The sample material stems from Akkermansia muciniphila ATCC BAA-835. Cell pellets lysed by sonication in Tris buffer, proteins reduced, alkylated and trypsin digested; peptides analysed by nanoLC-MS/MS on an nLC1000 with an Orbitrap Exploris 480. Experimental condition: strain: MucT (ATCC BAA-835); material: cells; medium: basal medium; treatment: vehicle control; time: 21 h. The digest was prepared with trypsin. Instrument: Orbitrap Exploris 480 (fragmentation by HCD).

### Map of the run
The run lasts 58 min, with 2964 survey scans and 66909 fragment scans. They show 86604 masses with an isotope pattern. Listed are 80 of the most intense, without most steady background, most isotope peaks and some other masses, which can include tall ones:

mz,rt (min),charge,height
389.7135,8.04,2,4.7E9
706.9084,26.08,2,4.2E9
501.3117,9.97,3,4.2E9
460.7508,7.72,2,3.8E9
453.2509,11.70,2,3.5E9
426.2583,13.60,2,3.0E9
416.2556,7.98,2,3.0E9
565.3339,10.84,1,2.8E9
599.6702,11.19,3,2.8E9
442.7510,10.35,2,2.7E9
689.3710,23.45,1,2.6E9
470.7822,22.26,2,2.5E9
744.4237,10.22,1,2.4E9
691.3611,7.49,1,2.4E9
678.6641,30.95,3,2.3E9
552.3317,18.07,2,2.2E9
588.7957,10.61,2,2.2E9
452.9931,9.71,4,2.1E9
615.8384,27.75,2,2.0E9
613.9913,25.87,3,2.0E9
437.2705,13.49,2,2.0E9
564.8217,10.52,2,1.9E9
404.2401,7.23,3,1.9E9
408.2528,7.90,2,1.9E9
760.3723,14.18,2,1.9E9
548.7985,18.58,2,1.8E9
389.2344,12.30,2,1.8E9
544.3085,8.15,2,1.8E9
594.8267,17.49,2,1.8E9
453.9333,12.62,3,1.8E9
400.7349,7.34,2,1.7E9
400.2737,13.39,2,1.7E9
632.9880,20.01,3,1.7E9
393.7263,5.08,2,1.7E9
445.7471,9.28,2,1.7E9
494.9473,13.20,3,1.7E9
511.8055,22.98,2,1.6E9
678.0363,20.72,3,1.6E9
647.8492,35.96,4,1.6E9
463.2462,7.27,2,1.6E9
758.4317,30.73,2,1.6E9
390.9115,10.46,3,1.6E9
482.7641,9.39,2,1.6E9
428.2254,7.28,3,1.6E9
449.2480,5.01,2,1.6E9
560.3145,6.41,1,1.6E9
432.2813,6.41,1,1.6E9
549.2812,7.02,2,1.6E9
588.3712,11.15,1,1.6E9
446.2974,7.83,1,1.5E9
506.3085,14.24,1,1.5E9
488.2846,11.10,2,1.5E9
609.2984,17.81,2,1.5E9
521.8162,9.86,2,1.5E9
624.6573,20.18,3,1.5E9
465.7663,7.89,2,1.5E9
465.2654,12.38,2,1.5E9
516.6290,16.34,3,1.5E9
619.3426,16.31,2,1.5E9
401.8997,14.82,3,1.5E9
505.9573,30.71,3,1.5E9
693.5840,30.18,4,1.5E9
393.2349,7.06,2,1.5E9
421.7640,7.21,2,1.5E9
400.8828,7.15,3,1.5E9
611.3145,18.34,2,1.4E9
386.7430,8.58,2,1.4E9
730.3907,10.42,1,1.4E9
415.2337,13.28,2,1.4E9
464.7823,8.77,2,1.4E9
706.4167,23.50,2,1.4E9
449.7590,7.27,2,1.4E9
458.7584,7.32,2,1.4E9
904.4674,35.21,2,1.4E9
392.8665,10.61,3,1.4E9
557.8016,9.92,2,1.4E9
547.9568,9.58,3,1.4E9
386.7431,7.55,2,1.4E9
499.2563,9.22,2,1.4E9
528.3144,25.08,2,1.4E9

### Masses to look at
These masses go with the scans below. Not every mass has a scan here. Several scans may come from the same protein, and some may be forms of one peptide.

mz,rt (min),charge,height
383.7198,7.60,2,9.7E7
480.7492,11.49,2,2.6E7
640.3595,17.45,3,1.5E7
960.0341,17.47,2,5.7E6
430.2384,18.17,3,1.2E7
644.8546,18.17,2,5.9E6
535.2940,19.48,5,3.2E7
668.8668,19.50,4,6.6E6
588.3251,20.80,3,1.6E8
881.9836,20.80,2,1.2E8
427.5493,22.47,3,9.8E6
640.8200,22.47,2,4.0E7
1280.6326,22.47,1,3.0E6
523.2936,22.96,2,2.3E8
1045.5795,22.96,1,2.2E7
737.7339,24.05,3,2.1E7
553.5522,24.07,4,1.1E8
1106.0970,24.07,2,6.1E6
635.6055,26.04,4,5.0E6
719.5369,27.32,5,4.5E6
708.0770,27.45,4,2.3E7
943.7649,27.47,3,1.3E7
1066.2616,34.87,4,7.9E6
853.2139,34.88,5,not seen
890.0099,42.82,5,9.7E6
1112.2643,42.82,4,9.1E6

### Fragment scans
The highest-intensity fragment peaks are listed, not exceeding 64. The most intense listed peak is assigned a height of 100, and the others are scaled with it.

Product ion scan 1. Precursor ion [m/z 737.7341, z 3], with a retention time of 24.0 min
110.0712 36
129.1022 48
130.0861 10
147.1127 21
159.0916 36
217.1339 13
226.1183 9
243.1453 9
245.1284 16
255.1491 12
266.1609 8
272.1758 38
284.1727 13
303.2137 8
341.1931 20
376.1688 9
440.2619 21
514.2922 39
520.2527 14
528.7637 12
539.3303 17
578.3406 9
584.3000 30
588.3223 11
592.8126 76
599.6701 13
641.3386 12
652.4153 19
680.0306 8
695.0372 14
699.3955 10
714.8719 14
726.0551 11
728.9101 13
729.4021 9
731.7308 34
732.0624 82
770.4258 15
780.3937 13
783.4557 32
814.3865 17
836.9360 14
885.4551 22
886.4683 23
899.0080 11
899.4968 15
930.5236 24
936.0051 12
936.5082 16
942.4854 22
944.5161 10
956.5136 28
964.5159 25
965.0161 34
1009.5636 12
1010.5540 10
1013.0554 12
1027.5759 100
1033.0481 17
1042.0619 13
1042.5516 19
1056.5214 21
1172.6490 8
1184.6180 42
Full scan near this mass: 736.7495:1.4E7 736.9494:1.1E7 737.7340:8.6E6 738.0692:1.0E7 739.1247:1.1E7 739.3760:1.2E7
Matches:
1. WLDQRDKNKPFMLVVGHK 99%
Protein: Sulfatase (Amuc_1033, B2UQX4)
Fragment annotation:
y9 1027.58
parent-NH3^3+ 732.06
b9^2+ 592.81
y1-H2O 129.10
b9 1184.62
y9^2+ 514.29
a2 272.18
imm. H 110.07
imm. W 159.09
parent-H2O^3+ 731.73
b16^2+ isotope 965.02
y7 783.46
b9-NH3^2+ 584.30
y16^2+ 956.51
b16^2+ 964.52
y8 930.52
b14^2+ 886.47
b7 942.49
y4 440.26
b8 1056.52
y1 147.11
y3 341.19
y6 652.42
b6 814.39
y5 539.33
b17^2+ 1033.05
internal PF 245.13
b15^2+ isotope 936.51
b13^2+ 836.94
b8-NH3^2+ 520.25
b11^2+ 714.87
internal PF-CO 217.13
y2 284.17
b12^2+ 780.39
y15^3+ 599.67
b15^2+ 936.01
b8^2+ 528.76
b10^2+ 641.34
y17^2+ 1013.06
y15^2+ 899.01
internal PFMLV 588.32
y1-NH3 130.09
y9-NH3 1010.55
internal PFM 376.17
internal KN 243.15
y10^2+ 578.34
y2-H2O 266.16

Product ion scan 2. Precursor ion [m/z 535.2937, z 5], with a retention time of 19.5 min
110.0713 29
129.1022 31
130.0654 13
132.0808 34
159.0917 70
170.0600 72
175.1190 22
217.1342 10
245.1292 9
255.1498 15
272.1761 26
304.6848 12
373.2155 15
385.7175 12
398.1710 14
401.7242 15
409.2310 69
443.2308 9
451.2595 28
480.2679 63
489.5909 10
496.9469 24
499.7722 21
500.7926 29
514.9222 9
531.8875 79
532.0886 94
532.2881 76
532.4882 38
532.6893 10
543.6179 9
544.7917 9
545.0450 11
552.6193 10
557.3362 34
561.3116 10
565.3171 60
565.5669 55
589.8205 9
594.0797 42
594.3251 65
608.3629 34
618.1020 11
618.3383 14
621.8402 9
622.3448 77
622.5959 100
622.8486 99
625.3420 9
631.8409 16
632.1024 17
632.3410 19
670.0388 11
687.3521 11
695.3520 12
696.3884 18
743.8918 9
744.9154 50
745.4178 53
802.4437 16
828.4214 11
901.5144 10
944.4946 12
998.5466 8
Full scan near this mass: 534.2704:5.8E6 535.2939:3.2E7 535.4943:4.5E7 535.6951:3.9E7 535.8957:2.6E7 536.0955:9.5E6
Relative to scan 1, this peptide measures about 461.25 Da heavier. Moved by the same mass, divided by the ion's charge: that scan's y1 to 608.36 (y5 here), y2 to 745.42 (y6 here), y3 to 802.44 (y7 here), y4 to 901.51 (y8 here), y9^2+ to 744.92 (y13^2+ here).
Matches:
1. WLDQRDKNKPFMLVVGHKAPHR 99%
Protein: Sulfatase (Amuc_1033, B2UQX4)
Fragment annotation:
parent-NH3^5+ isotope 532.09
parent-NH3^5+ 531.89
parent-NH3^5+ 2nd isotope 532.29
imm. W 159.09
y3 409.23
y4 480.27
y6 745.42
y13^2+ 744.92
parent-NH3^5+ 3rd isotope 532.49
y10^2+ 557.34
y5 608.36
imm. H 110.07
y9^2+ 500.79
y8^2+ 451.26
a2 272.18
y13^3+ 496.95
y1 175.12
y12^2+ 696.39
y7 802.44
y7^2+ 401.72
y6^2+ 373.22
y5^2+ 304.68
b13-NH3^2+ 828.42
y8 901.51
internal PF-CO 217.13
internal PF 245.13

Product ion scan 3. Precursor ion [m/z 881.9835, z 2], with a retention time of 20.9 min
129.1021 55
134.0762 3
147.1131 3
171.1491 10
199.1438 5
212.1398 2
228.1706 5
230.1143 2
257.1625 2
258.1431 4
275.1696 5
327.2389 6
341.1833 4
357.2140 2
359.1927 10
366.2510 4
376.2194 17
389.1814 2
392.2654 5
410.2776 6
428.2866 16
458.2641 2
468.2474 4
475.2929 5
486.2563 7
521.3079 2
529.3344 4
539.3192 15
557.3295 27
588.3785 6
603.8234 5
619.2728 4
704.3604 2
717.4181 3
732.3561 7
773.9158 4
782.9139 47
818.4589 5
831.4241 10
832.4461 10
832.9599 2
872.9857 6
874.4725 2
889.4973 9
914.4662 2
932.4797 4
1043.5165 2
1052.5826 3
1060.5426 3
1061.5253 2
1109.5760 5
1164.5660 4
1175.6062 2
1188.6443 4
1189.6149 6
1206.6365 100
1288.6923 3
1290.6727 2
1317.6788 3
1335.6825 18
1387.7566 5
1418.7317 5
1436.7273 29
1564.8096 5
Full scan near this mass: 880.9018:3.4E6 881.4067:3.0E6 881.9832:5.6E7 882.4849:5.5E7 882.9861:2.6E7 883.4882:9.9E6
Matches:
1. VVKTEPGYATELVTQK 99%
Protein: Sulfatase (Amuc_1033, B2UQX4)
Fragment annotation:
y11 1206.64
y1-H2O 129.10
y14^2+ 782.91
y13 1436.73
b5 557.33
y12 1335.68
y3 376.22
b4 428.29
b5-H2O 539.32
a2 171.15
y3-NH3 359.19
y15^2+ 832.45
y8 889.50
y5 588.38
b3 327.24
parent-H2O^2+ 872.99
b4-H2O 410.28
y11-NH3 1189.61
y10 1109.58
b2 199.14
y7 818.46
y14 1564.81
y13-H2O 1418.73
y11^2+ 603.82
y4 475.29
y2 275.17
internal VK 228.17
b13 1387.76
a5 529.33
internal PGYATE 619.27
y2-NH3 258.14
y11-H2O 1188.64
y14-H2O^2+ 773.92
y1 147.11
y12-H2O 1317.68
y6 717.42
y9 1052.58
b12 1288.69
b11 1175.61
internal PGYA 389.18
y2-H2O 257.16
internal TQ 230.11
y4-NH3 458.26
b8 874.47

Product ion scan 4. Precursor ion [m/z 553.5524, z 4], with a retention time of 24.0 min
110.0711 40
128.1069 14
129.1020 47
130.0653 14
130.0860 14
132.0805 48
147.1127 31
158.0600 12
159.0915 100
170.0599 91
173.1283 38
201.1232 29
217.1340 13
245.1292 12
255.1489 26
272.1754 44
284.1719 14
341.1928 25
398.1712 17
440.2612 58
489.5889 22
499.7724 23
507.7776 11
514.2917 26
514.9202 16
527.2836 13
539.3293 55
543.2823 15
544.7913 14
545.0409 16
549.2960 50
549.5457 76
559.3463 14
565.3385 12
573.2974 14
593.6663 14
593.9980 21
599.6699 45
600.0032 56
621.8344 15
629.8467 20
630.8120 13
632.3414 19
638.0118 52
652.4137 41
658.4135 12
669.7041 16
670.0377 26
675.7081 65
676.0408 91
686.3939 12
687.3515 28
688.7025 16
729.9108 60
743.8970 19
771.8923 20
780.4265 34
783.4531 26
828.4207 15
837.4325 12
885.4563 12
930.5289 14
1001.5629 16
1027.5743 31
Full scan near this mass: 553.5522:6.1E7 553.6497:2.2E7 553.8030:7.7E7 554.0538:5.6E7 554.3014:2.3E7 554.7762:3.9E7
Same neutral mass as scan 1, in a different charge state and at about the same time. The peaks in common include scan 1's y4, y5, y6, y7, y8, y9, y9^2+ and y15^3+.
Matches:
1. WLDQRDKNKPFMLVVGHK 99%
Protein: Sulfatase (Amuc_1033, B2UQX4)
Fragment annotation:
imm. W 159.09
y17^3+ isotope 676.04
parent-NH3^4+ isotope 549.55
y17^3+ 675.71
y4 440.26
y15^3+ isotope 600.00
y5 539.33
y16^3+ 638.01
parent-NH3^4+ 549.30
y1-H2O 129.10
y15^3+ 599.67
a2 272.18
y6 652.41
imm. H 110.07
y9 1027.57
y1 147.11
y7 783.45
y9^2+ 514.29
y3 341.19
b13-NH3^2+ 828.42
y2 284.17
y1-NH3 130.09
y8 930.53
internal PF-CO 217.13
internal PF 245.13

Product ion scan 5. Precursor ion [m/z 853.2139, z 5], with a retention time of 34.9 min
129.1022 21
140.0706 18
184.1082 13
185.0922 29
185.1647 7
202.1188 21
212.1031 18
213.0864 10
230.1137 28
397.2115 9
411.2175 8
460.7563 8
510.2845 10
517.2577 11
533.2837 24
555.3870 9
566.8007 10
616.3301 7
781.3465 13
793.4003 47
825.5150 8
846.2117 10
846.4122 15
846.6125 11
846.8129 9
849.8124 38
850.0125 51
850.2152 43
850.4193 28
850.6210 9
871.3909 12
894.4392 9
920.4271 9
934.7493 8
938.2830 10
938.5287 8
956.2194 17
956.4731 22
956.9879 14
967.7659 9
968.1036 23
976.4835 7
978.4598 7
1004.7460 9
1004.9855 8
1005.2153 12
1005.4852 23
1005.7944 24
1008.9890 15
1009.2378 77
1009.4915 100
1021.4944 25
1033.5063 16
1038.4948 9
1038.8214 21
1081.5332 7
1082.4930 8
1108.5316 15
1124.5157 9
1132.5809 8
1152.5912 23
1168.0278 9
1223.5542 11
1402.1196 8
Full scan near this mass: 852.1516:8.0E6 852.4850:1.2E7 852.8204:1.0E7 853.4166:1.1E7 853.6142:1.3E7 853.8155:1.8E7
Matches:
1. QTPDQRPNIVVIVTDDHSYQTLGTCEKDSPMPYPNFR 90%
Protein: Sulfatase (Amuc_1033, B2UQX4)
Fragment annotation:
parent-NH3^5+ isotope 850.01
y6 793.40
parent-NH3^5+ 2nd isotope 850.22
parent-NH3^5+ 849.81
b2 230.11
parent-NH3^5+ 3rd isotope 850.42
y8 1021.49
y4 533.28
y25^3+ isotope 968.10
b17-NH3^2+ 956.47
y27^3+ isotope 1038.82
a2 202.12
b2-H2O 212.10
b9-NH3 1033.51
y9 1108.53
y15^2+ 871.39
y10 1223.55
b9-NH3^2+ 517.26
b2-NH3 213.09
y27^3+ 1038.49
b8-NH3 920.43
y25^3+ 967.77
b10-NH3 1132.58
y24^3+ 934.75
b11-NH3^2+ 616.33
b19-NH3^2+ 1081.53
y17^2+ 978.46

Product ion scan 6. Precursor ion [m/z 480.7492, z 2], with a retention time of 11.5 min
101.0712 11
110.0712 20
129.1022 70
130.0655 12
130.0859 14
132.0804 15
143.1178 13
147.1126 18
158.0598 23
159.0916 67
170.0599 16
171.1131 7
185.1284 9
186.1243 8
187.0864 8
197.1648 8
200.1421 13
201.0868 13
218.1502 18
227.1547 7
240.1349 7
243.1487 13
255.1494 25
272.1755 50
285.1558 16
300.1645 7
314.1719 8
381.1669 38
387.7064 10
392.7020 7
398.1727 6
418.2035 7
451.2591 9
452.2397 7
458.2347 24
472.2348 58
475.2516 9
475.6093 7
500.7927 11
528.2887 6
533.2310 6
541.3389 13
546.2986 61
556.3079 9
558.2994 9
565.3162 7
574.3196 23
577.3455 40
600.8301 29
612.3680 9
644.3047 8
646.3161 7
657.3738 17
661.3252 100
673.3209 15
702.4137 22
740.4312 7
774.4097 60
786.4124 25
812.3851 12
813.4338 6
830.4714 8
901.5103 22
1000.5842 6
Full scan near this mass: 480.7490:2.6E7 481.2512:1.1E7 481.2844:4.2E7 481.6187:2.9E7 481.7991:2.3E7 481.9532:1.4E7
Matches:
1. WLDQRDK 98%
Protein: Sulfatase (Amuc_1033, B2UQX4)
Fragment annotation:
y5 661.33
y1-H2O 129.10
imm. W 159.09
y4 546.30
y6 774.41
parent-NH3^2+ 472.23
a2 272.18
y1 147.11
y1-NH3 130.09
imm. Q 101.07
y6^2+ 387.71
y5-NH3 644.30
y4-H2O 528.29
Another precursor seems to contribute: KLAEVAQKVQEAK (3+), giving y2 218.15, y4 475.25, y5 574.32, b6 612.37, y6 702.41, b7 740.43, y7 830.47, y8 901.51

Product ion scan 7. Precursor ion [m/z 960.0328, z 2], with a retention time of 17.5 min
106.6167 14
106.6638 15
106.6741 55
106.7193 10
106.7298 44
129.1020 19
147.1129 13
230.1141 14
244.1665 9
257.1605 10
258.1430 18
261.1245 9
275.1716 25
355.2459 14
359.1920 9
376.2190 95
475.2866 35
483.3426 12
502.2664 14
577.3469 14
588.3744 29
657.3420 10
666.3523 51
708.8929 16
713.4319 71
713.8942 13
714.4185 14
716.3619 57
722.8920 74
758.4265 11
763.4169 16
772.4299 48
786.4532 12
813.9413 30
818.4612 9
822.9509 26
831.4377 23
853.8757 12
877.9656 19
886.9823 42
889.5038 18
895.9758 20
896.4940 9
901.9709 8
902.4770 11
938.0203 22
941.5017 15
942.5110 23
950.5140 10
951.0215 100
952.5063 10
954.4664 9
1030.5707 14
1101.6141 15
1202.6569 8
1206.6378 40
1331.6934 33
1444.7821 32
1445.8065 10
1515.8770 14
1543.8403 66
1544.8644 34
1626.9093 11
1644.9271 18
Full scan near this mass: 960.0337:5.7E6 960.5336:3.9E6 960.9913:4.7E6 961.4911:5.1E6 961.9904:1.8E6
Against scan 3, the neutral mass is about 156.10 Da heavier. The peaks in common include scan 3's y1, y2, y3, y4, y5, y7, y8 and y11. Shifted by that mass: scan 3's b2 to 355.25 (b3 here), b3 to 483.34 (b4 here), b5 to 713.43 (b6 here), b8 to 1030.57 (b9 here), b11 to 1331.69 (b12 here).
Matches:
1. RVVKTEPGYATELVTQK 99%
Protein: Sulfatase (Amuc_1033, B2UQX4)
Fragment annotation:
parent-H2O^2+ 951.02
y3 376.22
b13^2+ 722.89
b6 713.43
b14 1543.84
b12^2+ 666.35
b14^2+ 772.43
b16^2+ 886.98
y11 1206.64
y4 475.29
b12 1331.69
b13 1444.78
b15-H2O^2+ 813.94
y5 588.37
b15^2+ 822.95
y2 275.17
b16-H2O^2+ 877.97
y1-H2O 129.10
y8 889.50
y2-NH3 258.14
b14-H2O^2+ 763.42
b10 1101.61
internal TQ 230.11
b9 1030.57
b3 355.25
y1 147.11
b13-H2O^2+ 713.89
b4 483.34
b15-H2O 1626.91
b12-H2O^2+ 657.34
y2-H2O 257.16
y3-NH3 359.19
y7 818.46
b11 1202.66

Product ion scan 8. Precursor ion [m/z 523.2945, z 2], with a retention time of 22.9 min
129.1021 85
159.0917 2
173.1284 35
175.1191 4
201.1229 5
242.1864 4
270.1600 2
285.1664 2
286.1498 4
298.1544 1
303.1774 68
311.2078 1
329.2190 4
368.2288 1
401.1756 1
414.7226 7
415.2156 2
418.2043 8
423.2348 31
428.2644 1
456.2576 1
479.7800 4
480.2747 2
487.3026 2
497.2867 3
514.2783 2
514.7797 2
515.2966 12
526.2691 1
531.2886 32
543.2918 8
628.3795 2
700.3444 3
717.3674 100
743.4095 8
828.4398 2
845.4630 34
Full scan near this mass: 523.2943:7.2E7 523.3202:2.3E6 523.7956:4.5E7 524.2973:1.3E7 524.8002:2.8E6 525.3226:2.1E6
Matches:
1. SLKWLDQR 99%
Protein: Sulfatase (Amuc_1033, B2UQX4)
Fragment annotation:
y5 717.37
y2 303.18
a2 173.13
y6 845.46
y4 531.29
y6^2+ 423.23
b4 515.30
y3 418.20
internal KWLD 543.29
b6 743.41
y6-NH3^2+ 414.72
b2 201.12
y1 175.12
b3 329.22
internal LK 242.19
y2-NH3 286.15
y7^2+ 479.78
y5-NH3 700.34
b4-H2O 497.29
y2-H2O 285.17
parent-NH3^2+ 514.78
b5 628.38
a4 487.30
y6-NH3 828.44
imm. W 159.09
y3-NH3 401.18
b3-H2O 311.21
internal LKW 428.26

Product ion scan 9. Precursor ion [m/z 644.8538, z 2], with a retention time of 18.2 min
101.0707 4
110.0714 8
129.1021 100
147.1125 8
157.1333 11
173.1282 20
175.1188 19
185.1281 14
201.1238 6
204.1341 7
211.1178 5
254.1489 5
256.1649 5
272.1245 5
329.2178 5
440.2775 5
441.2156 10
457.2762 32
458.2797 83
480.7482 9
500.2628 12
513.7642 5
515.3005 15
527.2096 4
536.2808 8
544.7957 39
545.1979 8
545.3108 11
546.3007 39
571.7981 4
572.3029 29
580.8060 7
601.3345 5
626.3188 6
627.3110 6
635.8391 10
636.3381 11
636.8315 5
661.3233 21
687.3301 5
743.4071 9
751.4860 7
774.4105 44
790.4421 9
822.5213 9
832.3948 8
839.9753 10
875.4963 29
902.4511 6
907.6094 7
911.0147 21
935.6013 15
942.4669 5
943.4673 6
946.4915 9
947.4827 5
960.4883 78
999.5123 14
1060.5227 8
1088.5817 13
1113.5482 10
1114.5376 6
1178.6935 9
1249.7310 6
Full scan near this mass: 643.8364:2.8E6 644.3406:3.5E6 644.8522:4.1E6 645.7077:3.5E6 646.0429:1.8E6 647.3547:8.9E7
Relative to scan 8, the neutral mass is about 243.12 Da heavier. Recurring here: scan 8's b2, b3, b4 and b6. Moved by the same mass: that scan's y2 to 546.30 (y4 here), y3 to 661.32 (y5 here), y4 to 774.41 (y6 here), y5 to 960.49 (y7 here), y6 to 1088.58 (y8 here).
Matches:
1. SLKWLDQRDK 99%
Protein: Sulfatase (Amuc_1033, B2UQX4)
Fragment annotation:
y1-H2O 129.10
y7 960.49
y6 774.41
y8^2+ 544.80
y4 546.30
y5 661.32
a2 173.13
b4 515.30
y8 1088.58
parent-NH3^2+ 636.34
y7^2+ 480.75
b6 743.41
y8-NH3^2+ 536.28
y1 147.11
b2 201.12
y7-NH3 943.47
y9^2+ 601.33
b3 329.22
imm. Q 101.07
b9^2+ 571.80
Another precursor seems to contribute: LAAVTRPLLPSKDPAQEK (3+), giving b2 185.13, b3 256.16, y5 572.30, y6 687.33, b8 822.52, y8 902.45, b9 935.60, y9 999.51

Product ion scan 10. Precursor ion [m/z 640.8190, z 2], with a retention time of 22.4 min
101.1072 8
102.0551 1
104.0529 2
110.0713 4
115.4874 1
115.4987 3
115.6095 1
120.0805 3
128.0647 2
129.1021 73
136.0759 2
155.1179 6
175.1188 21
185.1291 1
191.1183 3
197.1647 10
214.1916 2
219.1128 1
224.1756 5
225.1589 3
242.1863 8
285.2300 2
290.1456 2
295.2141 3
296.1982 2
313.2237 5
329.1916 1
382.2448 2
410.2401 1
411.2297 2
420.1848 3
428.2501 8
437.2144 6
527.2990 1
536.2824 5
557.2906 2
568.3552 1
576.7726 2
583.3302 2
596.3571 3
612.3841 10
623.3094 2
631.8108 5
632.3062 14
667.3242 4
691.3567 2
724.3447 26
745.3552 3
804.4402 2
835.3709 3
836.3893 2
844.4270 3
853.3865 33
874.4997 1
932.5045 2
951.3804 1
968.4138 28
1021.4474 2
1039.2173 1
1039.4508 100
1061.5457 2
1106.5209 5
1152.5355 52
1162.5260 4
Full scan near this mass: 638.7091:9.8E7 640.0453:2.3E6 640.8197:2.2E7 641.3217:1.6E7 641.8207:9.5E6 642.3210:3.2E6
Matches:
1. KLADEGMVFDR 99%
Protein: Sulfatase (Amuc_1033, B2UQX4)
Fragment annotation:
y9 1039.45
y10 1152.54
y7 853.39
y8 968.41
y6 724.34
y1 175.12
parent-NH3^2+ 632.31
a1 101.11
b4 428.25
b2 242.19
y3 437.21
b10 1106.52
b2-H2O 224.18
b3 313.22
y4 536.28
parent-H2O^2+ 631.81
y5 667.32
b7 745.36
b2-NH3 225.16
b8 844.43
y7-H2O 835.37
imm. F 120.08
y3-NH3 420.18
b3-H2O 295.21
b5 557.29
a2 214.19
y9-H2O 1021.45
y2 290.15
y10^2+ 576.77
b3-NH3 296.20
imm. M 104.05
a3 285.23
internal LA 185.13
b4-H2O 410.24
y8-NH3 951.38
imm. E 102.06

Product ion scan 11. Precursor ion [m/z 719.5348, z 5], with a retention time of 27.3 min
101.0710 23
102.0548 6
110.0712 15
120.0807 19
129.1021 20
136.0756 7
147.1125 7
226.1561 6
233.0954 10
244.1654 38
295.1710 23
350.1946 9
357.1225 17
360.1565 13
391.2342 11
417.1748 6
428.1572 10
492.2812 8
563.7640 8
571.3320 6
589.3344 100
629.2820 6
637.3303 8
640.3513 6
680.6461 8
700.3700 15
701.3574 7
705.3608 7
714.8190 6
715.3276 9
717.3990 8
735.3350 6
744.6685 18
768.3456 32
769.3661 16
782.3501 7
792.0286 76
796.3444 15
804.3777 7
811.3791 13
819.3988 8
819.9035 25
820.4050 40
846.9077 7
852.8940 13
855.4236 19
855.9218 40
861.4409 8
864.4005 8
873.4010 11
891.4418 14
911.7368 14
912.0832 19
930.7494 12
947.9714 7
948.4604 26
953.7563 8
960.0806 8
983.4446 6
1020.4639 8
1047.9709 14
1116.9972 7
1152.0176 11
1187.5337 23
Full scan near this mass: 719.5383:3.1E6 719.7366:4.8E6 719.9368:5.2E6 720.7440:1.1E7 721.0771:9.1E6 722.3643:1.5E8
Matches:
1. ACIYTGRHSHMNGYLFNEHAAPFDGSQPTFPK 99%
Protein: Sulfatase (Amuc_1033, B2UQX4)
Fragment annotation:
y5 589.33
b21^3+ 792.03
y2 244.17
b20^3+ 768.35
b21^2+ 1187.53
imm. Q 101.07
y5^2+ 295.17
y1-H2O 129.10
imm. F 120.08
b19^3+ 744.67
imm. H 110.07
y6-NH3 700.37
b14^2+ 796.34
b18^2+ 1047.97
b24^3+ 911.74
internal PFD 360.16
b15^2+ 852.89
b25^3+ 930.75
y3 391.23
b23^3+ 873.40
b20^2+ 1152.02
y6-H2O^2+ 350.19
b10^2+ 563.76
y4 492.28
y8 861.44
y6 717.40
y1 147.11
imm. Y 136.08
y5-H2O 571.33
b13^2+ 714.82
b11^2+ 629.28
internal PFDG 417.17
y2-H2O 226.16
imm. E 102.05
b17^2+ 983.44

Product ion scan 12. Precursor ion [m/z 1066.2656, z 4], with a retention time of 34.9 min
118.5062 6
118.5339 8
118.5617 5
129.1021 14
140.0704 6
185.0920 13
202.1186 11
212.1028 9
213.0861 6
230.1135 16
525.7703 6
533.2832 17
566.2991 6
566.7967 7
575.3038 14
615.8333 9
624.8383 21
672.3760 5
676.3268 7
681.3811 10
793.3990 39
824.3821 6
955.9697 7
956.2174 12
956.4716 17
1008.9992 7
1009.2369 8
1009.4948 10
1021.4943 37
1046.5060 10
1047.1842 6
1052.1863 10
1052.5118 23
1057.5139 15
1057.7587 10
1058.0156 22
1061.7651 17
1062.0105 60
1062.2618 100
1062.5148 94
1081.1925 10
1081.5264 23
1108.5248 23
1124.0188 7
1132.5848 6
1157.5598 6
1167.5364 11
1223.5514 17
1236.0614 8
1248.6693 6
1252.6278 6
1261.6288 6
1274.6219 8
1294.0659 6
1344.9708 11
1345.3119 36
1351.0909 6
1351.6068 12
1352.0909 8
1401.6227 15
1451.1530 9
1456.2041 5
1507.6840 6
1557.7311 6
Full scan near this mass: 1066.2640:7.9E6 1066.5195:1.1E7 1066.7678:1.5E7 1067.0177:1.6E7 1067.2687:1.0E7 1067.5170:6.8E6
Same neutral mass as scan 5, in a different charge state and at about the same time. The peaks in common include scan 5's b2, y4, y6, y8, y9 and y10.
Matches:
1. QTPDQRPNIVVIVTDDHSYQTLGTCEKDSPMPYPNFR 90%
Protein: Sulfatase (Amuc_1033, B2UQX4)
Fragment annotation:
parent-NH3^4+ isotope 1062.26
parent-NH3^4+ 2nd isotope 1062.51
parent-NH3^4+ 1062.01
y6 793.40
y8 1021.49
y35^3+ isotope 1345.31
b19-NH3^2+ 1081.53
y9 1108.52
b11^2+ 624.84
parent-H2O^4+ 1061.77
y10 1223.55
y4 533.28
b2 230.11
y24^2+ 1401.62
b10^2+ 575.30
internal SP 185.09
y35^3+ 1344.97
y20^2+ 1167.54
a2 202.12
b29^3+ 1081.19
b12^2+ 681.38
y25^2+ 1451.15
b11-H2O^2+ 615.83
b2-H2O 212.10
y21^2+ 1236.06
b10-NH3^2+ 566.80
y19^2+ 1124.02
y11^2+ 676.33
b10-NH3 1132.58
y26^2+ 1507.68
b11 1248.67
b10-H2O^2+ 566.30
b22-NH3^2+ 1252.63
b2-NH3 213.09
y23^2+ 1351.09
b9^2+ 525.77
y21^3+ 824.38
b12-H2O^2+ 672.38
b26^2+ 1456.20

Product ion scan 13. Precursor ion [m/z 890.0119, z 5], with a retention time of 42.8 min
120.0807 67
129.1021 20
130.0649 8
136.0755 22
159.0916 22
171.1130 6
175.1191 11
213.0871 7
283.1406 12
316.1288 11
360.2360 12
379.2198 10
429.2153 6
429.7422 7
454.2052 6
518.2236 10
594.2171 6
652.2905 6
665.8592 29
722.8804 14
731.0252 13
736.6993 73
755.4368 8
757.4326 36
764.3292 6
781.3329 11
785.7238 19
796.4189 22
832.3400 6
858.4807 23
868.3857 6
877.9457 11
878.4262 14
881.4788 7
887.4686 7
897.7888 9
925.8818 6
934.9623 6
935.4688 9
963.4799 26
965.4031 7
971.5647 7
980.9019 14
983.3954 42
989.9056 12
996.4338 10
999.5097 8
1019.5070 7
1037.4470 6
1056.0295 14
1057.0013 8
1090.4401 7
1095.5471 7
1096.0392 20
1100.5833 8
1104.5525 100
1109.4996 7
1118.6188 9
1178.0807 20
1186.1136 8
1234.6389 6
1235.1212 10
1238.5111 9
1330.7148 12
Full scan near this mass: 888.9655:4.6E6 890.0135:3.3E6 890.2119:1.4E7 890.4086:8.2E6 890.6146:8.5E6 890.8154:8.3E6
Matches:
1. GDTSKYESDPTGFDYWEIFPGQGNYFNPDFITPGKDGKR 99%
Protein: Sulfatase (Amuc_1033, B2UQX4)
Fragment annotation:
y20^2+ 1104.55
y20^3+ 736.70
imm. F 120.08
b9 983.40
y7 757.43
y12^2+ 665.86
y17^2+ 963.48
y8 858.48
y14^2+ 796.42
imm. Y 136.08
y4^3+ 159.09
y21^2+ 1178.08
y20-NH3^2+ 1096.04
y21^3+ 785.72
y13^2+ 722.88
b17-H2O^2+ 980.90
y19^2+ 1056.03
internal PGQ 283.14
b17^2+ 989.91
y3 360.24
y12 1330.71
b7 781.33
y1 175.12
y15^2+ 877.95
internal WE 316.13
internal PTGFD 518.22
y7^2+ 379.22
y16^2+ isotope 935.47
b12 1238.51
internal DP 213.09
y8^2+ 429.74
y9 971.56
y20-H2O^2+ 1095.55
internal DYWE 594.22
y16^2+ 934.96
internal WEI 429.22
b18-H2O^2+ 1037.45
b6 652.29
internal PGQGN 454.21
b15^2+ 832.34

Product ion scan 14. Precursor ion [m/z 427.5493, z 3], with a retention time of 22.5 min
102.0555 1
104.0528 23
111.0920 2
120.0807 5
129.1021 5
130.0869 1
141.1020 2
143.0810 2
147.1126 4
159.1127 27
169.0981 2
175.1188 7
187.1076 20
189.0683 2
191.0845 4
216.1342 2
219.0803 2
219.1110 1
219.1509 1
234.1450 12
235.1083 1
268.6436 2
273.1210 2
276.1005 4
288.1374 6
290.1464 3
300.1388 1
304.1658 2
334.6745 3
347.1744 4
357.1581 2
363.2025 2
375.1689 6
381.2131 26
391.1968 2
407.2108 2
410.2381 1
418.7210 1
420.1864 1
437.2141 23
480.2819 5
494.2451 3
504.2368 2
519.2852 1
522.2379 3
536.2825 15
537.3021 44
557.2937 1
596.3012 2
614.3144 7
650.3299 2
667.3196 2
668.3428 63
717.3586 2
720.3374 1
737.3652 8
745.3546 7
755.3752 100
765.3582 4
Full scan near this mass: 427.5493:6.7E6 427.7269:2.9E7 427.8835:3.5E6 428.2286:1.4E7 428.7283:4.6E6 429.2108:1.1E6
Same neutral mass as scan 10, in a different charge state and at about the same time. Shared peaks include that scan's b5, b7, y1, y2, y3, y4 and y5.
Matches:
1. KLADEGMVFDR 99%
Protein: Sulfatase (Amuc_1033, B2UQX4)
Fragment annotation:
imm. M 104.05
y3 437.21
y4 536.28
b6 614.31
b7 745.35
y1 175.12
internal GMV 288.14
imm. F 120.08
y2 290.15
y4^2+ 268.64
b6-H2O 596.30
a7 717.36
y5 667.32
y2-NH3 273.12
imm. E 102.06
y3^2+ 219.11
y3-NH3 420.19
b4-H2O 410.24
b5 557.29
Another precursor seems to contribute: VSMGVFSK (2+), giving y1 147.11, b2 187.11, y2 234.15, b4 375.17, y3 381.21, y4 480.28, y5 537.30, y6 668.34, y7 755.38

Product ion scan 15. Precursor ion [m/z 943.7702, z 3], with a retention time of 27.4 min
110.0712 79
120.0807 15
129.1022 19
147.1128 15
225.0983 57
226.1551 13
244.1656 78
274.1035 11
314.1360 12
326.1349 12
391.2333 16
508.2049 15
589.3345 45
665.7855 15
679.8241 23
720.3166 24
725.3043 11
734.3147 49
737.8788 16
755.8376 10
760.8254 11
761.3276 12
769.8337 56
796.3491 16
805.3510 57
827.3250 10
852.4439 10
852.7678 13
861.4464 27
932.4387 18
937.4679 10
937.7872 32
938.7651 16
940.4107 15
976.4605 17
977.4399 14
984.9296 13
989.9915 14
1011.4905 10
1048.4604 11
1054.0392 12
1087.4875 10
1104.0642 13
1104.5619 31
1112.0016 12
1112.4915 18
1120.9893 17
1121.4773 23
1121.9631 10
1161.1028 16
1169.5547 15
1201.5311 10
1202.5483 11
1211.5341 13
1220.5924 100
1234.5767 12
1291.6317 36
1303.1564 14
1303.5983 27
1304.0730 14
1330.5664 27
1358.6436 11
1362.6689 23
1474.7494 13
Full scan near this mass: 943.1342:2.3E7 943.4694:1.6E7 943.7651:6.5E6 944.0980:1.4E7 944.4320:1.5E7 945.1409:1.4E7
Relative to scan 11, this peptide measures about 764.35 Da lighter. Recurring here: that scan's y1, y2, y3, y5 and y8. Shifted by that mass, divided by the ion's charge: scan 11's b18^2+ to 665.79 (b11^2+ here), b20^2+ to 769.83 (b13^2+ here), b21^2+ to 805.35 (b14^2+ here).
Matches:
1. HSHMNGYLFNEHAAPFDGSQPTFPK 99%
Protein: Sulfatase (Amuc_1033, B2UQX4)
Fragment annotation:
y11 1220.59
imm. H 110.07
y2 244.17
b14^2+ 805.35
b2 225.10
b13^2+ 769.83
b12^2+ 734.31
y5 589.33
y12 1291.63
b11 1330.57
y8 861.45
y13 1362.67
y1-H2O 129.10
b20^2+ 1120.99
b14-H2O^2+ 796.35
y3 391.23
imm. F 120.08
y1 147.11
b11^2+ 665.79
b8 940.41
y2-H2O 226.16
b17^2+ 984.93
b13-NH3^2+ 761.33
y22^2+ 1234.58
b13-H2O^2+ 760.83
b12-H2O^2+ 725.30
b7 827.33
b10 1201.53
b9 1087.49

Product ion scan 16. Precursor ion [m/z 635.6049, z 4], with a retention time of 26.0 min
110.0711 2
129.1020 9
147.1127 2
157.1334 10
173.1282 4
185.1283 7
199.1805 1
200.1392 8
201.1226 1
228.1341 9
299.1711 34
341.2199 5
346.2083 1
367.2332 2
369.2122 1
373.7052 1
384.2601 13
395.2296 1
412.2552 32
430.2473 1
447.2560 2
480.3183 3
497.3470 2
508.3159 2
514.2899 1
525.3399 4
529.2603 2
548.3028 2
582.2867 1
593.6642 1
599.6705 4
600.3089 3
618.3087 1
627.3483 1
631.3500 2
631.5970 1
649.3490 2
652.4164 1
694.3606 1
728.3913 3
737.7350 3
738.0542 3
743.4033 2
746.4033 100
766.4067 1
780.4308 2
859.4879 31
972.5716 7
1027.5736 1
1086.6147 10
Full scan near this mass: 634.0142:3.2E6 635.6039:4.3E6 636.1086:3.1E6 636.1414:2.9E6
Compared with scan 4, the neutral mass is about 328.21 Da heavier. Shared peaks include scan 4's y1, y6 and y15^3+.
Matches:
1. SLKWLDQRDKNKPFMLVVGHK 90%
Protein: Sulfatase (Amuc_1033, B2UQX4)
Fragment annotation:
y1-H2O 129.10
y15^3+ 599.67
a2 173.13
y18^3+ 737.74
y1 147.11
b6 743.40
imm. H 110.07
y19^3+ 780.43
parent-NH3^4+ 631.35
b8 1027.57
b8^2+ 514.29
y6 652.42
b2 201.12
parent-NH3^4+ isotope 631.60

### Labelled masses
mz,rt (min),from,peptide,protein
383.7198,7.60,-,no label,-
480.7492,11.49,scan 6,WLDQRDK,Sulfatase (B2UQX4)
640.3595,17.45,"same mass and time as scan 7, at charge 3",RVVKTEPGYATELVTQK,Sulfatase (B2UQX4)
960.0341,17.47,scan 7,RVVKTEPGYATELVTQK,Sulfatase (B2UQX4)
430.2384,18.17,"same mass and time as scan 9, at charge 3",SLKWLDQRDK,Sulfatase (B2UQX4)
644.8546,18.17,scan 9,SLKWLDQRDK,Sulfatase (B2UQX4)
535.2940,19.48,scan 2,WLDQRDKNKPFMLVVGHKAPHR,Sulfatase (B2UQX4)
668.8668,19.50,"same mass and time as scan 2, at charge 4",WLDQRDKNKPFMLVVGHKAPHR,Sulfatase (B2UQX4)
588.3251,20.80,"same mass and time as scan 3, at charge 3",VVKTEPGYATELVTQK,Sulfatase (B2UQX4)
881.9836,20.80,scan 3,VVKTEPGYATELVTQK,Sulfatase (B2UQX4)
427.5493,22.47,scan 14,KLADEGMVFDR,Sulfatase (B2UQX4)
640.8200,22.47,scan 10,KLADEGMVFDR,Sulfatase (B2UQX4)
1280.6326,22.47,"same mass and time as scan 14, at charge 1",KLADEGMVFDR,Sulfatase (B2UQX4)
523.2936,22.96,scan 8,SLKWLDQR,Sulfatase (B2UQX4)
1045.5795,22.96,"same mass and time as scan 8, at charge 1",SLKWLDQR,Sulfatase (B2UQX4)
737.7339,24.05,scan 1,WLDQRDKNKPFMLVVGHK,Sulfatase (B2UQX4)
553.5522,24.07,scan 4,WLDQRDKNKPFMLVVGHK,Sulfatase (B2UQX4)
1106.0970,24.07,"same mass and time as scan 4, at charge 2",WLDQRDKNKPFMLVVGHK,Sulfatase (B2UQX4)
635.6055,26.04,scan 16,SLKWLDQRDKNKPFMLVVGHK,Sulfatase (B2UQX4)
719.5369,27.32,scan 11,ACIYTGRHSHMNGYLFNEHAAPFDGSQPTFPK,Sulfatase (B2UQX4)
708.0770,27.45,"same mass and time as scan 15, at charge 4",HSHMNGYLFNEHAAPFDGSQPTFPK,Sulfatase (B2UQX4)
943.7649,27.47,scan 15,HSHMNGYLFNEHAAPFDGSQPTFPK,Sulfatase (B2UQX4)
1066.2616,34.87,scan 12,QTPDQRPNIVVIVTDDHSYQTLGTCEKDSPMPYPNFR,Sulfatase (B2UQX4)
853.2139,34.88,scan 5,QTPDQRPNIVVIVTDDHSYQTLGTCEKDSPMPYPNFR,Sulfatase (B2UQX4)
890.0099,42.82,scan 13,GDTSKYESDPTGFDYWEIFPGQGNYFNPDFITPGKDGKR,Sulfatase (B2UQX4)
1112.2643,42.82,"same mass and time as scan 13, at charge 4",GDTSKYESDPTGFDYWEIFPGQGNYFNPDFITPGKDGKR,Sulfatase (B2UQX4)

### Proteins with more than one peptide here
- Scans 1, 2, 3, 4, 5, 6, 7, 8, 9, 10, 11, 12, 13, 14, 15 and 16: 13 peptides of Sulfatase (Amuc_1033, B2UQX4). These scans cover residues 26-73, 86-117 and 143-222 of its 581 residues.